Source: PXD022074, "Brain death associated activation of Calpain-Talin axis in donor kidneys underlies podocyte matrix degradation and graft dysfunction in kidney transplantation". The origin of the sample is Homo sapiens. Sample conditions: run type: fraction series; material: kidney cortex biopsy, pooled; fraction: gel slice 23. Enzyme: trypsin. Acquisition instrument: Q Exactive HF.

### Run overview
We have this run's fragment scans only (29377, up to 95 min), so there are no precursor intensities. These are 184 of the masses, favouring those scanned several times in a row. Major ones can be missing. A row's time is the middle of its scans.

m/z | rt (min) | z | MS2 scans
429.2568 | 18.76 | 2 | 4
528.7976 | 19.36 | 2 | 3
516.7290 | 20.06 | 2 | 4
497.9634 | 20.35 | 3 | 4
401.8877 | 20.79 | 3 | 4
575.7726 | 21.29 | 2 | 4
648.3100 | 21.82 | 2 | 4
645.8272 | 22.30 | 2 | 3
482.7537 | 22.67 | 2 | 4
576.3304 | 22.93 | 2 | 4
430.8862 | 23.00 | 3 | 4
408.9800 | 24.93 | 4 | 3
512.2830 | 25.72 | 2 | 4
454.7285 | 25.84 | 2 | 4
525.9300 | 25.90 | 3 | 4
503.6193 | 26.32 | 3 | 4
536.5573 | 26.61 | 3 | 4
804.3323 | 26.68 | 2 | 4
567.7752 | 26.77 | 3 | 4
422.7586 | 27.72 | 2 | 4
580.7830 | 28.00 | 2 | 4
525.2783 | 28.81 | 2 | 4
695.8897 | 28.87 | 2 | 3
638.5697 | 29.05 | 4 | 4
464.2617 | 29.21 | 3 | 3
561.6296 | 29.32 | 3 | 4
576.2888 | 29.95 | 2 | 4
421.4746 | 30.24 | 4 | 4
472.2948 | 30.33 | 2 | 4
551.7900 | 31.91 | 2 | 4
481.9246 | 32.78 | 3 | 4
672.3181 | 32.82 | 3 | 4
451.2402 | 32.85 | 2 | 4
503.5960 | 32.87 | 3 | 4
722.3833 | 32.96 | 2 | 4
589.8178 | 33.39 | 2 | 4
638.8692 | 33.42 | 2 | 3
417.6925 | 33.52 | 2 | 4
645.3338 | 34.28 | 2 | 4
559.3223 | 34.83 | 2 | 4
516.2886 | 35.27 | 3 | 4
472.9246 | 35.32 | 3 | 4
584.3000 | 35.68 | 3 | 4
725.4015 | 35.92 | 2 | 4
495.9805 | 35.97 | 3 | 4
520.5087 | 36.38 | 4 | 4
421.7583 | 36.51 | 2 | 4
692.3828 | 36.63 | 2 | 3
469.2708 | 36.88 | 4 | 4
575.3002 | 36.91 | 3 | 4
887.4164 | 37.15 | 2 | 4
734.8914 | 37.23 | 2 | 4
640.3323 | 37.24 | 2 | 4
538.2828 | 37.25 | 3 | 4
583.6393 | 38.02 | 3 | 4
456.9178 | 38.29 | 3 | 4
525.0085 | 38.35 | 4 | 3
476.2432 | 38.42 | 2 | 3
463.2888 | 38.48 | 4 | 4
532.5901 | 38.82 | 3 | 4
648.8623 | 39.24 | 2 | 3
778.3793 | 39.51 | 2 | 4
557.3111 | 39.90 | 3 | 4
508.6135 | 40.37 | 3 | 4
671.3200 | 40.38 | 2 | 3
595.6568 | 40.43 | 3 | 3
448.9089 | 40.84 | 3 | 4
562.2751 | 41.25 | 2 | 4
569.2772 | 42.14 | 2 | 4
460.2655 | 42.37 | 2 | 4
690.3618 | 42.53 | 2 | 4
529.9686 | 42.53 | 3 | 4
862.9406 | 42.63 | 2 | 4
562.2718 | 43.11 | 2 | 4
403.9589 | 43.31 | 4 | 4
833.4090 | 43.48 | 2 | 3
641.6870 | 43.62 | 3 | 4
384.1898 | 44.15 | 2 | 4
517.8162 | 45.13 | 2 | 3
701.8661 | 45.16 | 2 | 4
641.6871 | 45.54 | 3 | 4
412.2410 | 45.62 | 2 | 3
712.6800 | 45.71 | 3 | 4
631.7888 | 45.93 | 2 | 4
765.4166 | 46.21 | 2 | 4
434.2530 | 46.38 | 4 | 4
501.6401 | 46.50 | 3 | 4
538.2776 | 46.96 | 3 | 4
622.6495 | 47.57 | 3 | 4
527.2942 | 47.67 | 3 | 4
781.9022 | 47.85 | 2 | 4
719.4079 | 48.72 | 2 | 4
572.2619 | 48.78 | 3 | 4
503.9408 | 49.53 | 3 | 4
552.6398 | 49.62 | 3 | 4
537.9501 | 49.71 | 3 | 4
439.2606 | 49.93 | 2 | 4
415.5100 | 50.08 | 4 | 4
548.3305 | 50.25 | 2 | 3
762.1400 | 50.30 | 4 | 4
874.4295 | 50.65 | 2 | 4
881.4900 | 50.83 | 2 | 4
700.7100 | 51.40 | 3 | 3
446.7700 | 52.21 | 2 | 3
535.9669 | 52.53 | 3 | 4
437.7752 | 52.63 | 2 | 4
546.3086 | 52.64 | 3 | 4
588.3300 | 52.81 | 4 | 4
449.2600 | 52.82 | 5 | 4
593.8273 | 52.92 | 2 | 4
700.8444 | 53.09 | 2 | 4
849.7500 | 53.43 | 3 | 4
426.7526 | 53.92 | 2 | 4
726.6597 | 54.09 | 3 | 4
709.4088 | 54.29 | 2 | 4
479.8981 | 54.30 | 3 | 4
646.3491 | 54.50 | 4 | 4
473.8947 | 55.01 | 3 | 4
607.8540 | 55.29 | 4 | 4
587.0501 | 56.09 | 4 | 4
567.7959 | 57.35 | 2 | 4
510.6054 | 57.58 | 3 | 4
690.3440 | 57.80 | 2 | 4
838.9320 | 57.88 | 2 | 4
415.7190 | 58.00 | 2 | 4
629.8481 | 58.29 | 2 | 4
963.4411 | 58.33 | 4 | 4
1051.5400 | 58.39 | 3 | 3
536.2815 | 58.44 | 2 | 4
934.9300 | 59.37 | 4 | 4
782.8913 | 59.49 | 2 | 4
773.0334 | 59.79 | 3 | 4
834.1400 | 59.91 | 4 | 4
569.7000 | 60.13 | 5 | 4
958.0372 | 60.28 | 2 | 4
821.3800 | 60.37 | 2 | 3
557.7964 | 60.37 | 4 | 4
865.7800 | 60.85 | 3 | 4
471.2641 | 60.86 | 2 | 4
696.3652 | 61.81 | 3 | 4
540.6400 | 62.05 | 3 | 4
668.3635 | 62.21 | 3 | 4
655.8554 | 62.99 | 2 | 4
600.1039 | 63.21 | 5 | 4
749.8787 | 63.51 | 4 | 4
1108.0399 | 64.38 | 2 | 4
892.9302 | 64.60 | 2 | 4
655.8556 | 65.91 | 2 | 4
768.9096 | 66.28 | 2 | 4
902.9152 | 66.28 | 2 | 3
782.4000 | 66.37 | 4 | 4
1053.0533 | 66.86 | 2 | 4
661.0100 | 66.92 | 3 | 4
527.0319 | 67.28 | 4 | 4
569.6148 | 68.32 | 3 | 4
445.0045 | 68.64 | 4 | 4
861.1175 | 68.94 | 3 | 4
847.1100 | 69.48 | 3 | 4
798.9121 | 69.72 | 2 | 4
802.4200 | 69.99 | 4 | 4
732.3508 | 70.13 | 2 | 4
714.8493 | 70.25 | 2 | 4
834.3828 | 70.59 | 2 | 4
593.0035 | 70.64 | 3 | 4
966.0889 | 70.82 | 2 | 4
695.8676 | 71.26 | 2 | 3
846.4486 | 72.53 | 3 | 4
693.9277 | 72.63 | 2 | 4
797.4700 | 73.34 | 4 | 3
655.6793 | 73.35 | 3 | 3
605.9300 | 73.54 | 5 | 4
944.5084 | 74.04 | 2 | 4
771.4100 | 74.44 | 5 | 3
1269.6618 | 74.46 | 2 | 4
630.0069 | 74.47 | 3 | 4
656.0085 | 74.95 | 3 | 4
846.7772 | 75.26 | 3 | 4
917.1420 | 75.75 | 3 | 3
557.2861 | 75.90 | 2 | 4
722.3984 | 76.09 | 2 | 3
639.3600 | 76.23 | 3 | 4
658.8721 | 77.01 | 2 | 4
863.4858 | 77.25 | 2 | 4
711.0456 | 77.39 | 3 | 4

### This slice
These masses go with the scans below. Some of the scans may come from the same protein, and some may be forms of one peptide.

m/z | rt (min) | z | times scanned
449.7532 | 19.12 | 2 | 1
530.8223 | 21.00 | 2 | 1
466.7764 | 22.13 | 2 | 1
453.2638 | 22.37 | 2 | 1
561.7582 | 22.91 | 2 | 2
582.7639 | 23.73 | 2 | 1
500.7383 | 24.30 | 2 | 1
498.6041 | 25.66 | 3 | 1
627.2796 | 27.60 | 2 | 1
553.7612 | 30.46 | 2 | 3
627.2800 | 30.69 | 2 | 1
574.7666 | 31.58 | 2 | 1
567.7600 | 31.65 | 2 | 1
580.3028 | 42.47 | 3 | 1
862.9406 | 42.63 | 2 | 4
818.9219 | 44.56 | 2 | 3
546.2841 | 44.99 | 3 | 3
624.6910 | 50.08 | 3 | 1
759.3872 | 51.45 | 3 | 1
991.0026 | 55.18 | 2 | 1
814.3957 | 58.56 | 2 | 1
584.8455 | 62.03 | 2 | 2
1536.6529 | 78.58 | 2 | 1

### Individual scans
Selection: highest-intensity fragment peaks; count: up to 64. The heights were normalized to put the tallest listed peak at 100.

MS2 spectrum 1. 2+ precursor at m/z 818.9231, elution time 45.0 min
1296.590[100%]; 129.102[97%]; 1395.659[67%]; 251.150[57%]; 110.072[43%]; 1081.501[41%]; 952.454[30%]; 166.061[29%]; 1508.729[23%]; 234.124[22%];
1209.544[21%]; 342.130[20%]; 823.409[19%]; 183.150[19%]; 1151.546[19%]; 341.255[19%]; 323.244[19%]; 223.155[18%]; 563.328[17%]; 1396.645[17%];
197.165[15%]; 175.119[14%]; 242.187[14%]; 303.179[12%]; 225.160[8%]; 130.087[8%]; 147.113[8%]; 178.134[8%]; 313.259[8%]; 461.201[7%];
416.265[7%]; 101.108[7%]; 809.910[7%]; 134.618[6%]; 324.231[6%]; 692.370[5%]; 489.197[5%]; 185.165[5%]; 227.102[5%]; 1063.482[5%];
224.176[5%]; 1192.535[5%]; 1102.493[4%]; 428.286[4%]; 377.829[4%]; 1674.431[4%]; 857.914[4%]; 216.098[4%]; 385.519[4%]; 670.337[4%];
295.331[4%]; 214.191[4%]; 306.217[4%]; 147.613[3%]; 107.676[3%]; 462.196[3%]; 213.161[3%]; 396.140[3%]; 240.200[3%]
Explained peaks: 175.119 (y1 +R), 303.179 (y2 +Q), 416.265 (y3 +I), 563.328 (y4 +F), 692.370 (y5 +E), 823.409 (y6 +M), 952.454 (y7 +E), 1081.501 (y8 +E), 1209.544 (y9 +Q), 1296.590 (y10 +S), 1395.659 (y11 +V), 1508.729 (y12 +L), 242.187 (b2 +KL), 341.255 (b3 +V), 428.286 (b4 +S), 1063.482 (y8-H2O), 1192.535 (y9-NH3), 224.176 (b2-H2O), 225.160 (b2-NH3), 323.244 (b3-H2O), 324.231 (b3-NH3), 101.108 (a1), 214.191 (a2), 313.259 (a3), 809.910 (parent-H2O++), 185.165 (LV-CO internal), 213.161 (LV internal), 216.098 (SQ internal)
Proposed peptide: KLVSQEEMEFIQR - 99%

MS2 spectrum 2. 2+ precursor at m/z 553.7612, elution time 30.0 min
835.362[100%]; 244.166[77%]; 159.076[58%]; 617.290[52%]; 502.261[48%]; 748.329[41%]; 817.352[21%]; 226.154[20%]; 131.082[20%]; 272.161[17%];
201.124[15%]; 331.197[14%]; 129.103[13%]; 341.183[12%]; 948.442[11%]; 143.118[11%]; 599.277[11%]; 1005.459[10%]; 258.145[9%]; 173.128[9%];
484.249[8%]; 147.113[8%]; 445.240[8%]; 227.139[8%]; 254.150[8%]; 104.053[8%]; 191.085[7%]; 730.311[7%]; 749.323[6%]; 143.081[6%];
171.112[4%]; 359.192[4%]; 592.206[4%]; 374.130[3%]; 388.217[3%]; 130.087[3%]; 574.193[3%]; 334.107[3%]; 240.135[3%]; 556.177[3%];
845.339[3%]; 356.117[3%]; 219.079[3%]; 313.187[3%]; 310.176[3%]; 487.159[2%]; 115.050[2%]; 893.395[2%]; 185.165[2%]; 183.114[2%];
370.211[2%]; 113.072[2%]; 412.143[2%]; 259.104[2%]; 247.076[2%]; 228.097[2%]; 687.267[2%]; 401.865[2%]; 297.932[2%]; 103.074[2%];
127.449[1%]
Explained peaks: 147.113 (y1 +K), 244.166 (y2 +P), 331.197 (y3 +S), 388.217 (y4 +G), 445.240 (y5 +G), 502.261 (y6 +G), 617.290 (y7 +D), 748.329 (y8 +M), 835.362 (y9 +S), 948.442 (y10 +L), 1005.459 (y11 +G), 159.076 (b2 +TG), 272.161 (b3 +L), 359.192 (b4 +S), 129.103 (y1-H2O), 130.087 (y1-NH3), 226.154 (y2-H2O), 227.139 (y2-NH3), 313.187 (y3-H2O), 370.211 (y4-H2O), 484.249 (y6-H2O), 599.277 (y7-H2O), 817.352 (y9-H2O), 254.150 (b3-H2O), 341.183 (b4-H2O), 845.339 (b10-H2O), 131.082 (a2), 115.050 (GG internal), 143.118 (GL-CO internal), 171.112 (GL internal), 173.128 (LS-CO internal), 183.114 (LS-H2O internal), 191.085 (SM-CO internal), 201.124 (LS internal), 219.079 (SM internal), 240.135 (GLS-H2O internal), 247.076 (MD internal), 258.145 (GLS internal), 259.104 (GGGS internal), 334.107 (SMD internal), 104.053 (Imm-M)
Proposed peptide: TGLSMDGGGSPK - 99%

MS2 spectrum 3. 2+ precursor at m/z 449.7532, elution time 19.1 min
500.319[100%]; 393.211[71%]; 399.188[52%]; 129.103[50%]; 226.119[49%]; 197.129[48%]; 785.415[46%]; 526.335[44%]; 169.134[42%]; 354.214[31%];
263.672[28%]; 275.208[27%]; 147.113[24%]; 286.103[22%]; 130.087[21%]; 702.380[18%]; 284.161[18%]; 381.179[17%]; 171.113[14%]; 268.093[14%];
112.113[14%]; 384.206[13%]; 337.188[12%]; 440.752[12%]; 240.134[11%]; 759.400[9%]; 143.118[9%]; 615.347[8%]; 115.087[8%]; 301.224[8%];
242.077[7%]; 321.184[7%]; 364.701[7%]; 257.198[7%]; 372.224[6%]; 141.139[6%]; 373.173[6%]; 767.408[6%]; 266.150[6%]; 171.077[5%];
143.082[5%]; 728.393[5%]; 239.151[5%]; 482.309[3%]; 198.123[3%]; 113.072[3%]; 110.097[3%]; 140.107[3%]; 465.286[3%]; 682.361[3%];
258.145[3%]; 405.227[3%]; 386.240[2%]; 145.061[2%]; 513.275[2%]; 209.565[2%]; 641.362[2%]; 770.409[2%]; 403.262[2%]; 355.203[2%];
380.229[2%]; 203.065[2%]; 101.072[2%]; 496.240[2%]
Explained peaks: -
Proposed peptide: unknown

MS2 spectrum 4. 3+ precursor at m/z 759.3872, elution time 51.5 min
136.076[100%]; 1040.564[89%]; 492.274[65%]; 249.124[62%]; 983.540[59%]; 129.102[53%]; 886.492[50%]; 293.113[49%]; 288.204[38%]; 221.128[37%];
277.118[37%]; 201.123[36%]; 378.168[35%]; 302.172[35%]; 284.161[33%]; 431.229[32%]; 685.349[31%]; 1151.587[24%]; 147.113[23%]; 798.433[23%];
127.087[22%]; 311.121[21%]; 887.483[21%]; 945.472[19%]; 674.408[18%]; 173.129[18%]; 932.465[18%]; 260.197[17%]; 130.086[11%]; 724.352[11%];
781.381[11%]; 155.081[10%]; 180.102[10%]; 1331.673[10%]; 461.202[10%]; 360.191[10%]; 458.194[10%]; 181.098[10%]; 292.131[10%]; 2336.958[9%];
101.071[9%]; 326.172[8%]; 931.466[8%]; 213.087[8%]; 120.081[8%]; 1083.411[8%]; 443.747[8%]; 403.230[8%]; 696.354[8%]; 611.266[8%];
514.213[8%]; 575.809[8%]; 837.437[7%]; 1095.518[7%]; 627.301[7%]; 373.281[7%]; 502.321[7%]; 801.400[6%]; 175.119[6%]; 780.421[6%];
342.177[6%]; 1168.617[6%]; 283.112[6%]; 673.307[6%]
Explained peaks: 147.113 (y1 +K), 260.197 (y2 +I), 373.281 (y3 +I), 502.321 (y4 +E), 674.408 (y6 +TA), 886.492 (y8 +PD), 443.747 (y8++), 983.540 (y9 +P), 492.274 (y9++), 1040.564 (y10 +G), 1168.617 (y11 +Q), 1331.673 (y12 +Y), 360.191 (b4), 685.349 (b7 +PDL), 798.433 (b8 +L), 945.472 (b9 +M[Oxidation]), 129.102 (y1-H2O), 130.086 (y1-NH3), 1151.587 (y11-NH3), 575.809 (y11-H2O++), 342.177 (b4-H2O), 780.421 (b8-H2O), 127.087 (GP-CO internal), 155.081 (GP internal), 213.087 (PD internal), 292.131 (YQ internal), 326.172 (PDL internal), 514.213 (PDTAE internal), 611.266 (PPDTAE internal), 627.301 (PDTAEI internal), 101.071 (Imm-Q), 136.076 (Imm-Y)
Proposed peptide: GSKSPDLLM[Oxidation]YQGPPDTAEIIK - 99%

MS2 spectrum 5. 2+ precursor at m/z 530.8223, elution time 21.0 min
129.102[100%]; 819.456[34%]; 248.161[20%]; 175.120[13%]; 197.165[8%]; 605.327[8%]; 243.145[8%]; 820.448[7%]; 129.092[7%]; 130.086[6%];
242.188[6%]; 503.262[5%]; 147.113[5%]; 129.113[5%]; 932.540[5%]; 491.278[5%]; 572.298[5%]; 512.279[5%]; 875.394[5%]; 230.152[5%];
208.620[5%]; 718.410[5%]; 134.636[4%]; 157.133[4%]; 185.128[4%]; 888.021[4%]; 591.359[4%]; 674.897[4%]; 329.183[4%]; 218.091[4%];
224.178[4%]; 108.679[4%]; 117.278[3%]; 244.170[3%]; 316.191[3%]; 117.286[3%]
Explained peaks: 147.113 (y1 +K), 248.161 (y2 +T), 491.278 (y4 +KD), 605.327 (y5 +N), 718.410 (y6 +I), 819.456 (y7 +T), 932.540 (y8 +I), 242.188 (b2 +KI), 129.102 (y1-H2O), 130.086 (y1-NH3), 230.152 (y2-H2O), 224.178 (b2-H2O), 329.183 (TIN internal)
Proposed peptide: KITINKDTK - 99%

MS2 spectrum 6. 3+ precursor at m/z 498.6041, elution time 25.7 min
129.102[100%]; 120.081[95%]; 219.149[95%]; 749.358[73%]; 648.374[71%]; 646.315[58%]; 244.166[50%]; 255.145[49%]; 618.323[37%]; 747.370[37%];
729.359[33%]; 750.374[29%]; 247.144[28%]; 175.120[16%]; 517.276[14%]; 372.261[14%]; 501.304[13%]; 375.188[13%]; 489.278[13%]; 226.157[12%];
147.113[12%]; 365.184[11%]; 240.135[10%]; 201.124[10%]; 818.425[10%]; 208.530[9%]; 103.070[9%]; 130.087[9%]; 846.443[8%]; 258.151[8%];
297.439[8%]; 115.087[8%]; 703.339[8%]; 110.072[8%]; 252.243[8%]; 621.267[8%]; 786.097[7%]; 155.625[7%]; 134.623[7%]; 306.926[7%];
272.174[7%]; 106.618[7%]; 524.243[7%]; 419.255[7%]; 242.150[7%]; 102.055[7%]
Explained peaks: 147.113 (y1 +K), 244.166 (y2 +P), 372.261 (y3 +K), 501.304 (y4 +E), 648.374 (y5 +F), 489.278 (y8++ +ETV), 517.276 (b5), 646.315 (b6 +E), 747.370 (b7 +T), 846.443 (b8 +V), 129.102 (y1-H2O), 130.087 (y1-NH3), 226.157 (y2-H2O), 242.150 (y4-H2O++), 729.359 (b7-H2O), 365.184 (b7-H2O++), 618.323 (a6), 201.124 (TV internal), 219.149 (VF-CO internal), 247.144 (VF internal), 102.055 (Imm-E), 120.081 (Imm-F)
Proposed peptide: TRTGTETVFEKPK - 99%

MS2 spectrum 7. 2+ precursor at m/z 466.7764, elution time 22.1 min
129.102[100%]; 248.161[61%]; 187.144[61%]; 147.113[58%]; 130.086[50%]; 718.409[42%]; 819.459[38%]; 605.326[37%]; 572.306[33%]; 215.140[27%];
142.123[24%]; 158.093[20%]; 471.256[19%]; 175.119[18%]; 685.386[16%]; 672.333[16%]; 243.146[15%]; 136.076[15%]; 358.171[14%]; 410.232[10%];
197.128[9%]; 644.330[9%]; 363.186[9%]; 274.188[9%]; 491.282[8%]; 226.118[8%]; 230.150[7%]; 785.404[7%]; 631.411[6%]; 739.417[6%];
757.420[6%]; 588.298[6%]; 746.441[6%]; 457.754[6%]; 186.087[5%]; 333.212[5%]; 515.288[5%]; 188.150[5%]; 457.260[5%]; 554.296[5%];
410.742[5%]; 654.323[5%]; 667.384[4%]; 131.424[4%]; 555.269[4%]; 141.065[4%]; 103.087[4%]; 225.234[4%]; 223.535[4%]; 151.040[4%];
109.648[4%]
Against scan 5, the neutral mass is about 128.09 Da lighter. Recurring here: scan 5's y1, y2, y4, y5, y6 and y7.
Explained peaks: 147.113 (y1 +K), 248.161 (y2 +T), 363.186 (y3 +D), 491.282 (y4 +K), 605.326 (y5 +N), 718.409 (y6 +I), 819.459 (y7 +T), 410.232 (y7++), 215.140 (b2 +IT), 685.386 (b6), 129.102 (y1-H2O), 130.086 (y1-NH3), 230.150 (y2-H2O), 588.298 (y5-NH3), 197.128 (b2-H2O), 667.384 (b6-H2O), 187.144 (a2), 243.146 (NK internal), 358.171 (NKD internal), 471.256 (INKD internal), 188.150 (a2 13C)
Proposed peptide: ITINKDTK - 99%

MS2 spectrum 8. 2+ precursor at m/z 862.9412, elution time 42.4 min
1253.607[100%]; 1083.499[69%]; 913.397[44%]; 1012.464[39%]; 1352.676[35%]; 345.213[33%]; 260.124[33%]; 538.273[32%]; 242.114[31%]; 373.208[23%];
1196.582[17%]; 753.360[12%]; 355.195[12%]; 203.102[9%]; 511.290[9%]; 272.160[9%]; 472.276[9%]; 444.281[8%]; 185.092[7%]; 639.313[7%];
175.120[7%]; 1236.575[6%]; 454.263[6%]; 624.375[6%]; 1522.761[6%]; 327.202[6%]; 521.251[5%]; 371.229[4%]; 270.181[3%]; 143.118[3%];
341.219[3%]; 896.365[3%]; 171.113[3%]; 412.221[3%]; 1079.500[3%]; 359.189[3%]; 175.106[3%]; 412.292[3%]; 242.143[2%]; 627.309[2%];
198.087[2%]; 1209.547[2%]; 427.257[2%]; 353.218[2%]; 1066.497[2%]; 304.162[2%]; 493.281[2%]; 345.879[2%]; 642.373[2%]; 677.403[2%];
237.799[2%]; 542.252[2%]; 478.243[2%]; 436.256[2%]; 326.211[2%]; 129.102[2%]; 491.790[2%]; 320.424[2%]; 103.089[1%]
Explained peaks: 175.120 (y1 +R), 304.162 (y2 +E), 538.273 (y4 +PH), 639.313 (y5 +T), 753.360 (y6 +N), 913.397 (y7 +C[Carbamidomethyl]), 1012.464 (y8 +V), 1083.499 (y9 +A), 542.252 (y9++), 1196.582 (y10 +L), 1253.607 (y11 +G), 627.309 (y11++), 1352.676 (y12 +V), 203.102 (b2 +TT), 260.124 (b3 +G), 373.208 (b4 +L), 472.276 (b5 +V), 521.251 (y4-NH3), 896.365 (y7-NH3), 1236.575 (y11-NH3), 185.092 (b2-H2O), 242.114 (b3-H2O), 355.195 (b4-H2O), 454.263 (b5-H2O), 511.290 (b6-H2O), 624.375 (b7-H2O), 175.106 (a2), 345.213 (a4), 444.281 (a5), 143.118 (GL-CO internal), 171.113 (GL internal), 270.181 (GLV internal), 272.160 (TGL internal), 327.202 (GLVG internal), 341.219 (VGLA internal), 371.229 (TGLV internal)
Proposed peptide: TTGLVGLAVC[Carbamidomethyl]NTPHER - 99%

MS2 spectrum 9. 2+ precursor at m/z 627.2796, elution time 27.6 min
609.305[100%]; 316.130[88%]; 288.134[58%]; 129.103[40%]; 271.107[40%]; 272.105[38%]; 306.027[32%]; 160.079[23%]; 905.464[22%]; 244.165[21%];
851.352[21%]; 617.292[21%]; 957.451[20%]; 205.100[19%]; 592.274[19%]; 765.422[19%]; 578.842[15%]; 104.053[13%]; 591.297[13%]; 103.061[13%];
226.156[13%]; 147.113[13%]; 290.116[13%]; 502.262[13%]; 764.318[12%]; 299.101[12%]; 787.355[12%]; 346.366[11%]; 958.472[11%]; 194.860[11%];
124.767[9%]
Against scan 2, this peptide measures about 147.04 Da heavier. The peaks in common include that scan's y1, y2, y6 and y7.
Explained peaks: 147.113 (y1 +K), 244.165 (y2 +P), 502.262 (y6), 617.292 (y7 +D), 764.318 (y8 +M[Oxidation]), 851.352 (y9 +S), 290.116 (b3 +MTG), 129.103 (y1-H2O), 226.156 (y2-H2O), 787.355 (y9-CH4SO), 272.105 (b3-H2O), 205.100 (a2), 104.053 (Imm-M)
Proposed peptide: MTGLSM[Oxidation]DGGGSPK - 99%

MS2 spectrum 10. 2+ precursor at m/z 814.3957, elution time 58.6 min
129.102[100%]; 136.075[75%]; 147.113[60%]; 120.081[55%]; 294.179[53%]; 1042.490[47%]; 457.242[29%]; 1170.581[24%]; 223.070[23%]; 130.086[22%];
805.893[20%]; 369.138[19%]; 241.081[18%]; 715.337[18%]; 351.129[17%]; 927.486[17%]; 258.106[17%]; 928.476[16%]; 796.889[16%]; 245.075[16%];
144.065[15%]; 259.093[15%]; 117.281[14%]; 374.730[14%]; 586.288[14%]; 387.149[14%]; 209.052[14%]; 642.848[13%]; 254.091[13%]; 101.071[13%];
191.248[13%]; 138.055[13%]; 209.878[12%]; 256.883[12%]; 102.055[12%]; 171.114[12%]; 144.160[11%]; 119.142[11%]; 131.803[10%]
Explained peaks: 147.113 (y1 +K), 294.179 (y2 +F), 457.242 (y3 +Y), 715.337 (y5 +EE), 927.486 (y7 +VI), 259.093 (b2 +[Acetyl]-ES), 387.149 (b3 +Q), 586.288 (b5 +AK), 1042.490 (b9), 129.102 (y1-H2O), 130.086 (y1-NH3), 241.081 (b2-H2O), 369.138 (b3-H2O), 144.065 (a1), 805.893 (parent-NH3++), 101.071 (Imm-Q), 102.055 (Imm-E), 120.081 (Imm-F), 136.075 (Imm-Y)
Proposed peptide: [Acetyl]-ESQAKDVIEEYFK - 85%; alternatively none of these - 15%

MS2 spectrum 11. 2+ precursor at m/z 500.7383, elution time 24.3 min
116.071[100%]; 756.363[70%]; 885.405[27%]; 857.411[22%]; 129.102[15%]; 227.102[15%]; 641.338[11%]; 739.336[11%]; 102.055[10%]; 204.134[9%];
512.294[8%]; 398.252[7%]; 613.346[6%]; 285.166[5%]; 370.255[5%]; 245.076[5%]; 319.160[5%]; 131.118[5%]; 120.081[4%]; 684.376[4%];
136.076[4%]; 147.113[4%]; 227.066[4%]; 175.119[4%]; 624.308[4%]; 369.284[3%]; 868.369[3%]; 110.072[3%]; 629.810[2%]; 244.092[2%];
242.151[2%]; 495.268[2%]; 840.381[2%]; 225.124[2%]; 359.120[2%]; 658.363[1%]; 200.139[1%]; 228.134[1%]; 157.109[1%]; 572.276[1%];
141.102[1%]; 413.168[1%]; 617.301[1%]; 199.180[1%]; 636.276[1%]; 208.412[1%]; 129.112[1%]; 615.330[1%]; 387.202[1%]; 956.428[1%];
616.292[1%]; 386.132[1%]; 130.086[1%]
Explained peaks: 116.071 (y1 +P), 285.166 (b2 +RQ), 398.252 (b3 +I), 512.294 (b4 +N), 641.338 (b5 +E), 756.363 (b6 +D), 885.405 (b7 +E), 227.102 (y2-H2O), 495.268 (b4-NH3), 624.308 (b5-NH3), 739.336 (b6-NH3), 868.369 (b7-NH3), 129.112 (a1), 370.255 (a3), 613.346 (a5), 857.411 (a7), 200.139 (IN-CO internal), 227.066 (ED-H2O internal), 228.134 (IN internal), 242.151 (QI internal), 244.092 (NE internal), 245.076 (ED internal), 359.120 (NED internal), 102.055 (Imm-E)
Proposed peptide: RQINEDEP - 99%

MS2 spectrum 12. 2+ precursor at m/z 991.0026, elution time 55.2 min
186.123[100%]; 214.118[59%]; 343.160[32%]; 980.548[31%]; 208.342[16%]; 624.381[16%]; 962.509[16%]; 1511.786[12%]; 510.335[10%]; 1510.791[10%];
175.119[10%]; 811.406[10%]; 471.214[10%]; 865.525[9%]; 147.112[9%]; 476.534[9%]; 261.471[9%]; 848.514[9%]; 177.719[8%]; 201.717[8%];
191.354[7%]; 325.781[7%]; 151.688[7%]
Explained peaks: 147.112 (y1 +K), 510.335 (y4 +HLL), 624.381 (y5 +N), 865.525 (y7 +QL), 980.548 (y8 +D), 1510.791 (y13), 214.118 (b2 +NV), 343.160 (b3 +E), 471.214 (b4 +Q), 811.406 (y14-NH3++), 186.123 (a2), 1511.786 (y13 13C)
Proposed peptide: NVEQSSDLQDQLNHLLK - 99%

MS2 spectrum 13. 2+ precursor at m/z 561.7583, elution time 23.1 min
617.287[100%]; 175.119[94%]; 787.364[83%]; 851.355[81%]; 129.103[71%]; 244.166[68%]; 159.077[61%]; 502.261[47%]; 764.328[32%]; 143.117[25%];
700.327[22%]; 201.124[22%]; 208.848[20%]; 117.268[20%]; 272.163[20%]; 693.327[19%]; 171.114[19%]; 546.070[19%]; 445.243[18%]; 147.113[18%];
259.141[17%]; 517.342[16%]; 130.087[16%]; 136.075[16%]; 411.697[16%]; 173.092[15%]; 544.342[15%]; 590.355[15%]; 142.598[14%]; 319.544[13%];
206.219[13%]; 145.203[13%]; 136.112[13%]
Compared with scan 2, this peptide measures about 15.99 Da heavier. The peaks in common include that scan's b2, b3, y1, y2, y5, y6 and y7. Shifted by that mass: that scan's y8 to 764.328, y9 to 851.355.
Explained peaks: 147.113 (y1 +K), 244.166 (y2 +P), 445.243 (y5 +GGS), 502.261 (y6 +G), 617.287 (y7 +D), 764.328 (y8 +M[Oxidation]), 851.355 (y9 +S), 159.077 (b2 +TG), 272.163 (b3 +L), 129.103 (y1-H2O), 130.087 (y1-NH3), 700.327 (y8-CH4SO), 787.364 (y9-CH4SO), 143.117 (GL-CO internal), 171.114 (GL internal), 201.124 (LS internal)
Proposed peptide: TGLSM[Oxidation]DGGGSPK - 99%

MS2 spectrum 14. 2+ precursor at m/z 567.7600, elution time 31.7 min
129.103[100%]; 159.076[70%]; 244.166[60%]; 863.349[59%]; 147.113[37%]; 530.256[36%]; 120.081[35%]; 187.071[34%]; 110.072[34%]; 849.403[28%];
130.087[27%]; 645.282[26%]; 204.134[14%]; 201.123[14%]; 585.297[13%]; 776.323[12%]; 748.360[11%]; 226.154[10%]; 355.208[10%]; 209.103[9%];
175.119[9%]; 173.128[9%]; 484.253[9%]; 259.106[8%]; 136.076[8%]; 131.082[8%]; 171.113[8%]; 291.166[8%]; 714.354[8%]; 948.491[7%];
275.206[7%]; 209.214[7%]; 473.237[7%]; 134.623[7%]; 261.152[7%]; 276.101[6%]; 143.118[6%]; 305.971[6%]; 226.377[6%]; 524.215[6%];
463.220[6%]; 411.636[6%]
Relative to scan 2, this peptide measures about 28.00 Da heavier. The peaks in common include scan 2's b2, y1 and y2. Shifted by that mass: that scan's y5 to 473.237, y6 to 530.256, y7 to 645.282, y9 to 863.349.
Explained peaks: 147.113 (y1 +K), 244.166 (y2 +P), 473.237 (y5 +GGS[Formyl]), 530.256 (y6 +G), 645.282 (y7 +D), 863.349 (y9 +SM), 159.076 (b2 +TG), 776.323 (b9), 129.103 (y1-H2O), 130.087 (y1-NH3), 226.154 (y2-H2O), 131.082 (a2), 143.118 (GL-CO internal), 171.113 (GL internal), 173.128 (LS-CO internal), 201.123 (LS internal)
Proposed peptide: TGLSMDGGGS[Formyl]PK - 85%; alternatively none of these - 15%

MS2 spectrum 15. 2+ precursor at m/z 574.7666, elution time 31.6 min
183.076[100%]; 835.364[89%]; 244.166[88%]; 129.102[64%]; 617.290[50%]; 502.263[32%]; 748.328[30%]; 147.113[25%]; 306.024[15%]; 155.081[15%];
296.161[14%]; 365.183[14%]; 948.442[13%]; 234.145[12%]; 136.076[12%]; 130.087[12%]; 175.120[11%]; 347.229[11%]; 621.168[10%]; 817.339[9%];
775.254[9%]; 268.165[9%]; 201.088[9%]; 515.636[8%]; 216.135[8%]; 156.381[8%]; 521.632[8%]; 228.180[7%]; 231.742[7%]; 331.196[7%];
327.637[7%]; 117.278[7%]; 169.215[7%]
Relative to scan 2, this peptide measures about 42.01 Da heavier. Recurring here: that scan's y1, y2, y3, y6, y7, y8, y9 and y10. Moved by the same mass: scan 2's b2 to 201.088.
Explained peaks: 147.113 (y1 +K), 244.166 (y2 +P), 331.196 (y3 +S), 502.263 (y6 +GGG), 617.290 (y7 +D), 748.328 (y8 +M), 835.364 (y9 +S), 948.442 (y10 +L), 201.088 (b2 +[Acetyl]-TG), 129.102 (y1-H2O), 130.087 (y1-NH3), 817.339 (y9-H2O), 183.076 (b2-H2O), 296.161 (b3-H2O)
Proposed peptide: [Acetyl]-TGLSMDGGGSPK - 99%

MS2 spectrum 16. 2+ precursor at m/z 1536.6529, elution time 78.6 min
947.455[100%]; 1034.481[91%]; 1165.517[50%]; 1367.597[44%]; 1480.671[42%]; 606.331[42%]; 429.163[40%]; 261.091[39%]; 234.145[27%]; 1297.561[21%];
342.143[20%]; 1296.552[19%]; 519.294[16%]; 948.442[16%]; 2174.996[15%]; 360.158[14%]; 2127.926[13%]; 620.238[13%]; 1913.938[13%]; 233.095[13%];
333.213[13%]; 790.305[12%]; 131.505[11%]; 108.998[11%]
Explained peaks: 234.145 (y2 +SK), 333.213 (y3 +V), 519.294 (y4 +W), 606.331 (y5 +S), 947.455 (y8 +PED), 1034.481 (y9 +S), 1165.517 (y10 +M), 1296.552 (y11 +M), 1367.597 (y12 +A), 1480.671 (y13 +I), 261.091 (b2 +EM), 360.158 (b3 +V), 948.442 (y17-NH3++), 342.143 (b3-H2O), 620.238 (b5-H2O), 233.095 (a2), 429.163 (SPED internal), 1297.561 (y11 13C)
Proposed peptide: EMVYDC[Carbamidomethyl]TSSSFDGIIAMMSPEDSWVSK - 90%

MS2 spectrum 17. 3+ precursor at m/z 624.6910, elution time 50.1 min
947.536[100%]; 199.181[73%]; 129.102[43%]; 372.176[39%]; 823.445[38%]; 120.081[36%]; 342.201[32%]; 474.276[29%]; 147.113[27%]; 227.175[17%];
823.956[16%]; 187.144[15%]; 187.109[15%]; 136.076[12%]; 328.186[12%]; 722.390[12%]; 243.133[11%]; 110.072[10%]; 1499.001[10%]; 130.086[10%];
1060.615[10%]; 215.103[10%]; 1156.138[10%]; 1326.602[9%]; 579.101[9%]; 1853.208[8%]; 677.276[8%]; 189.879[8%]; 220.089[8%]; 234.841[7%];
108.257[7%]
Explained peaks: 147.113 (y1 +K), 722.390 (y6), 947.536 (y8 +PK), 474.276 (y8++), 1060.615 (y9 +I), 823.445 (y14++), 227.175 (b2 +IL), 342.201 (b3 +D), 129.102 (y1-H2O), 130.086 (y1-NH3), 199.181 (a2), 187.109 (DV-CO internal), 215.103 (DV internal), 243.133 (LE internal), 328.186 (LDV internal), 372.176 (LEE internal), 136.076 (Imm-Y)
Proposed peptide: ILDVLEEIPKNAAYRK - 90%

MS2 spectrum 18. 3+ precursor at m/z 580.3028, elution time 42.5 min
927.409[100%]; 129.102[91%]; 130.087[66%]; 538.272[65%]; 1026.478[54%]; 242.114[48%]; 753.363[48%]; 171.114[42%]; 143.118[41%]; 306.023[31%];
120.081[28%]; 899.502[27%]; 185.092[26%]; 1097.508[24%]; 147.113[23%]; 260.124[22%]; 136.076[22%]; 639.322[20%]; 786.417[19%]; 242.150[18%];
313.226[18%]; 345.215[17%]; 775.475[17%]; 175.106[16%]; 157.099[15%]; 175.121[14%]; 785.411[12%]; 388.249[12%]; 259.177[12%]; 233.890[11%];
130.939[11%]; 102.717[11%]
Relative to scan 8, the neutral mass is about 14.02 Da heavier. Recurring here: scan 8's b3, y1, y4, y5 and y6. Shifted by that mass: that scan's y7 to 927.409, y8 to 1026.478, y9 to 1097.508.
Explained peaks: 175.121 (y1 +R), 538.272 (y4 +PHE), 639.322 (y5 +T), 753.363 (y6 +N), 927.409 (y7 +C[Propionamide]), 1026.478 (y8 +V), 1097.508 (y9 +A), 260.124 (b3 +TTG), 185.092 (b2-H2O), 242.114 (b3-H2O), 175.106 (a2), 129.102 (VG-CO internal), 143.118 (GL-CO internal), 157.099 (VG internal), 171.114 (GL internal), 242.150 (GLA internal)
Proposed peptide: TTGLVGLAVC[Propionamide]NTPHER - 90%

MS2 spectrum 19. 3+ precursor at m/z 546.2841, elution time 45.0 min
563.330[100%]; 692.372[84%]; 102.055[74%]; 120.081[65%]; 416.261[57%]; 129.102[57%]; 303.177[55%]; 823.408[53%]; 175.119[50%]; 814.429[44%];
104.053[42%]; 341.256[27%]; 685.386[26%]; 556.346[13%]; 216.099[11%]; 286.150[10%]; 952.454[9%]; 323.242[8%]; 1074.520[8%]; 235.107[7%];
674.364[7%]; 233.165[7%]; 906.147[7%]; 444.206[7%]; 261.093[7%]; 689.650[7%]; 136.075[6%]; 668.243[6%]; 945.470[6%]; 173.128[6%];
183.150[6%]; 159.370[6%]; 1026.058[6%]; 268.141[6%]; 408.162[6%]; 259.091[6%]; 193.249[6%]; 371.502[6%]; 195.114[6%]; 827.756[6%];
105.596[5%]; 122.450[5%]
The same neutral mass as scan 1, in a different charge state and at about the same time. Recurring here: that scan's b3, y1, y2, y3, y4, y5, y6 and y7.
Explained peaks: 175.119 (y1 +R), 303.177 (y2 +Q), 416.261 (y3 +I), 563.330 (y4 +F), 692.372 (y5 +E), 823.408 (y6 +M), 952.454 (y7 +E), 341.256 (b3 +KLV), 556.346 (b5 +SQ), 685.386 (b6 +E), 814.429 (b7 +E), 945.470 (b8 +M), 1074.520 (b9 +E), 286.150 (y2-NH3), 674.364 (y5-H2O), 323.242 (b3-H2O), 216.099 (SQ internal), 259.091 (EE internal), 408.162 (MEF internal), 444.206 (VSQE internal), 102.055 (Imm-E), 104.053 (Imm-M), 120.081 (Imm-F)
Proposed peptide: KLVSQEEMEFIQR - 99%

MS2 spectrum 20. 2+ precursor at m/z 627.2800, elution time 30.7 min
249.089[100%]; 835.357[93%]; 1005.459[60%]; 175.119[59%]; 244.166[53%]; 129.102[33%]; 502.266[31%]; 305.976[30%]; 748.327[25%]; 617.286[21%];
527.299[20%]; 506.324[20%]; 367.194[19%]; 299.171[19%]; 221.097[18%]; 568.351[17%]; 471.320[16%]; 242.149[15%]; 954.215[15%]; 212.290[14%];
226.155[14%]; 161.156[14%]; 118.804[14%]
The same precursor as scan 9, but 3 min later. A modification may sit on another residue here, which would move the fragments between the two sites. Recurring here: that scan's y2, y6 and y7.
Explained peaks: 244.166 (y2 +PK), 502.266 (y6), 617.286 (y7 +D), 748.327 (y8 +M), 835.357 (y9 +S), 1005.459 (y11 +GL), 249.089 (b2 +M[Oxidation]T), 129.102 (y1-H2O), 226.155 (y2-H2O), 221.097 (a2)
Proposed peptide: M[Oxidation]TGLSMDGGGSPK - 99%

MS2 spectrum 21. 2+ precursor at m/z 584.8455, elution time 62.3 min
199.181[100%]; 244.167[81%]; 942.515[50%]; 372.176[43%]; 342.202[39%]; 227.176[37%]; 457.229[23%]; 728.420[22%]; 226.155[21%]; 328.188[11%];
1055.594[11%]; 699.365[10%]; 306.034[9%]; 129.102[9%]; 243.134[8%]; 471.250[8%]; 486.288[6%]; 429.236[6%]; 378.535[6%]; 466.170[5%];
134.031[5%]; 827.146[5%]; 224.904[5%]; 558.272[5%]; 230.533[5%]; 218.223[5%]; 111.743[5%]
Against scan 17, this peptide measures about 703.37 Da lighter. Shared peaks include that scan's b2 and b3. Moved by the same mass: that scan's y8 to 244.167 (y2 here).
Explained peaks: 244.167 (y2 +PK), 486.288 (y4 +EI), 728.420 (y6 +LE), 942.515 (y8 +DV), 1055.594 (y9 +L), 227.176 (b2 +IL), 342.202 (b3 +D), 129.102 (y1-H2O), 226.155 (y2-H2O), 199.181 (a2), 243.134 (LE internal), 328.188 (LDV internal), 372.176 (LEE internal), 457.229 (DVLE internal)
Proposed peptide: ILDVLEEIPK - 99%

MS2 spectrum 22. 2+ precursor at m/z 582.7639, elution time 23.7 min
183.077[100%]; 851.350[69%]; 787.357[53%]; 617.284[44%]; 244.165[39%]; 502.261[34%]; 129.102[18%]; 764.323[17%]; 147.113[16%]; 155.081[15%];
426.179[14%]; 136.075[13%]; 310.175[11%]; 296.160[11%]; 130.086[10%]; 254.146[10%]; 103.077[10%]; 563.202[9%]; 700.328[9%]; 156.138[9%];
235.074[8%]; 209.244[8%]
Against scan 15, the neutral mass is about 15.99 Da heavier. Shared peaks include that scan's y1, y2, y6 and y7. Shifted by that mass: scan 15's y8 to 764.323, y9 to 851.350.
Explained peaks: 147.113 (y1 +K), 244.165 (y2 +P), 502.261 (y6), 617.284 (y7 +D), 764.323 (y8 +M[Oxidation]), 851.350 (y9 +S), 426.179 (y9++), 129.102 (y1-H2O), 130.086 (y1-NH3), 700.328 (y8-CH4SO), 787.357 (y9-CH4SO), 183.077 (b2-H2O), 296.160 (b3-H2O), 235.074 (SM[Oxidation] internal)
Proposed peptide: [Acetyl]-TGLSM[Oxidation]DGGGSPK - 99%

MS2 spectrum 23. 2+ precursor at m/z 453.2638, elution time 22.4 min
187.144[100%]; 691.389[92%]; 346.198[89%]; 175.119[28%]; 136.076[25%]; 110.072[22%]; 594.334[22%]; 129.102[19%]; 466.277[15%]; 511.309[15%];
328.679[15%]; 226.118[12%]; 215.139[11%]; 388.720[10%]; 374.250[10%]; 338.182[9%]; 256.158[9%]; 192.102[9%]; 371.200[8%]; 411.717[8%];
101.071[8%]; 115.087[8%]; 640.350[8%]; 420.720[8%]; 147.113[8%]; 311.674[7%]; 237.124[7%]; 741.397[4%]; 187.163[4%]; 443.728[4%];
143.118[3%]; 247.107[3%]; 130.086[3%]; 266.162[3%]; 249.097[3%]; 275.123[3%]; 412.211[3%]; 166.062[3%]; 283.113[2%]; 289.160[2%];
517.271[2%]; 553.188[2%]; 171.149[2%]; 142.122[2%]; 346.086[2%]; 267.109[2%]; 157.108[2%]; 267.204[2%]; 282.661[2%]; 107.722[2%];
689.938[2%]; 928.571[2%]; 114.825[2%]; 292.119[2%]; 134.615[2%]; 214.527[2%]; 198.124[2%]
Explained peaks: 175.119 (y1 +R), 338.182 (y2 +Y), 466.277 (y3 +K), 594.334 (y4 +Q), 691.389 (y5 +P), 346.198 (y5++), 215.139 (b2 +TL), 157.108 (y1-H2O), 289.160 (y4-NH3++), 187.144 (a2), 198.124 (PQ-CO internal), 226.118 (PQ internal), 101.071 (Imm-Q), 136.076 (Imm-Y)
Proposed peptide: TLPQKYR - 95%

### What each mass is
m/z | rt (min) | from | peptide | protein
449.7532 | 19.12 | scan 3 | unknown | -
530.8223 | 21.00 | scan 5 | KITINKDTK | POLR2J (or a close relative)
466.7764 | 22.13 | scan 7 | ITINKDTK | POLR2J (or a close relative)
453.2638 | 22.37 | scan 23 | TLPQKYR | KGD4
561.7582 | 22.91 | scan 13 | TGLSM[Oxidation]DGGGSPK | FXYD2
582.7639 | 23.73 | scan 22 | [Acetyl]-TGLSM[Oxidation]DGGGSPK | FXYD2
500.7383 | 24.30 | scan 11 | RQINEDEP | FXYD2
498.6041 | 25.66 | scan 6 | TRTGTETVFEKPK | MUSTN1
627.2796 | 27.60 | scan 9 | MTGLSM[Oxidation]DGGGSPK | FXYD2
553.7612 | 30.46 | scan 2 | TGLSMDGGGSPK | FXYD2
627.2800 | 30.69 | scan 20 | M[Oxidation]TGLSMDGGGSPK | FXYD2
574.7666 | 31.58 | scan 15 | [Acetyl]-TGLSMDGGGSPK | FXYD2
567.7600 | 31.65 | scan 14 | TGLSMDGGGS[Formyl]PK | FXYD2
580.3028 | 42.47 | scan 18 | TTGLVGLAVC[Propionamide]NTPHER | NDUFA5
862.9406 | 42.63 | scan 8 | TTGLVGLAVC[Carbamidomethyl]NTPHER | NDUFA5
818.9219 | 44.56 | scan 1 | KLVSQEEMEFIQR | KGD4
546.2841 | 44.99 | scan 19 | KLVSQEEMEFIQR | KGD4
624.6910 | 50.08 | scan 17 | ILDVLEEIPKNAAYRK | NDUFA5
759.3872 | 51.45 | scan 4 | GSKSPDLLM[Oxidation]YQGPPDTAEIIK | KGD4
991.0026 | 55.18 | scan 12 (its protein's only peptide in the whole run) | NVEQSSDLQDQLNHLLK | BORCS7 (rests on one peptide)
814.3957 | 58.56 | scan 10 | [Acetyl]-ESQAKDVIEEYFK | RPS12
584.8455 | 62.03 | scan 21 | ILDVLEEIPK | NDUFA5
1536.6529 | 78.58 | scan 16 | EMVYDC[Carbamidomethyl]TSSSFDGIIAMMSPEDSWVSK | SUPT4H1

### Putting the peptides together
- Scans 1, 4, 19 and 23: 3 peptides of Alpha-ketoglutarate dehydrogenase component 4 (KGD4, P82909). These scans cover residues 58-85 and 87-99 of its 103 residues.
- Scans 2, 9, 11, 13, 14, 15, 20 and 22: 3 peptides of Sodium/potassium-transporting ATPase subunit gamma (FXYD2, P54710). These scans cover residues 1-13 and 59-66 of its 66 residues.
- Scans 5 and 7: 2 peptides of DNA-directed RNA polymerase II subunit RPB11-a (POLR2J, P52435). These scans cover residues 18-26 of its 117 residues. Each could also come from a close relative.
- Scans 8, 17, 18 and 21: 3 peptides of NADH dehydrogenase [ubiquinone] 1 alpha subcomplex subunit 5 (NDUFA5, Q16718). These scans cover residues 8-23 and 31-46 of its 116 residues.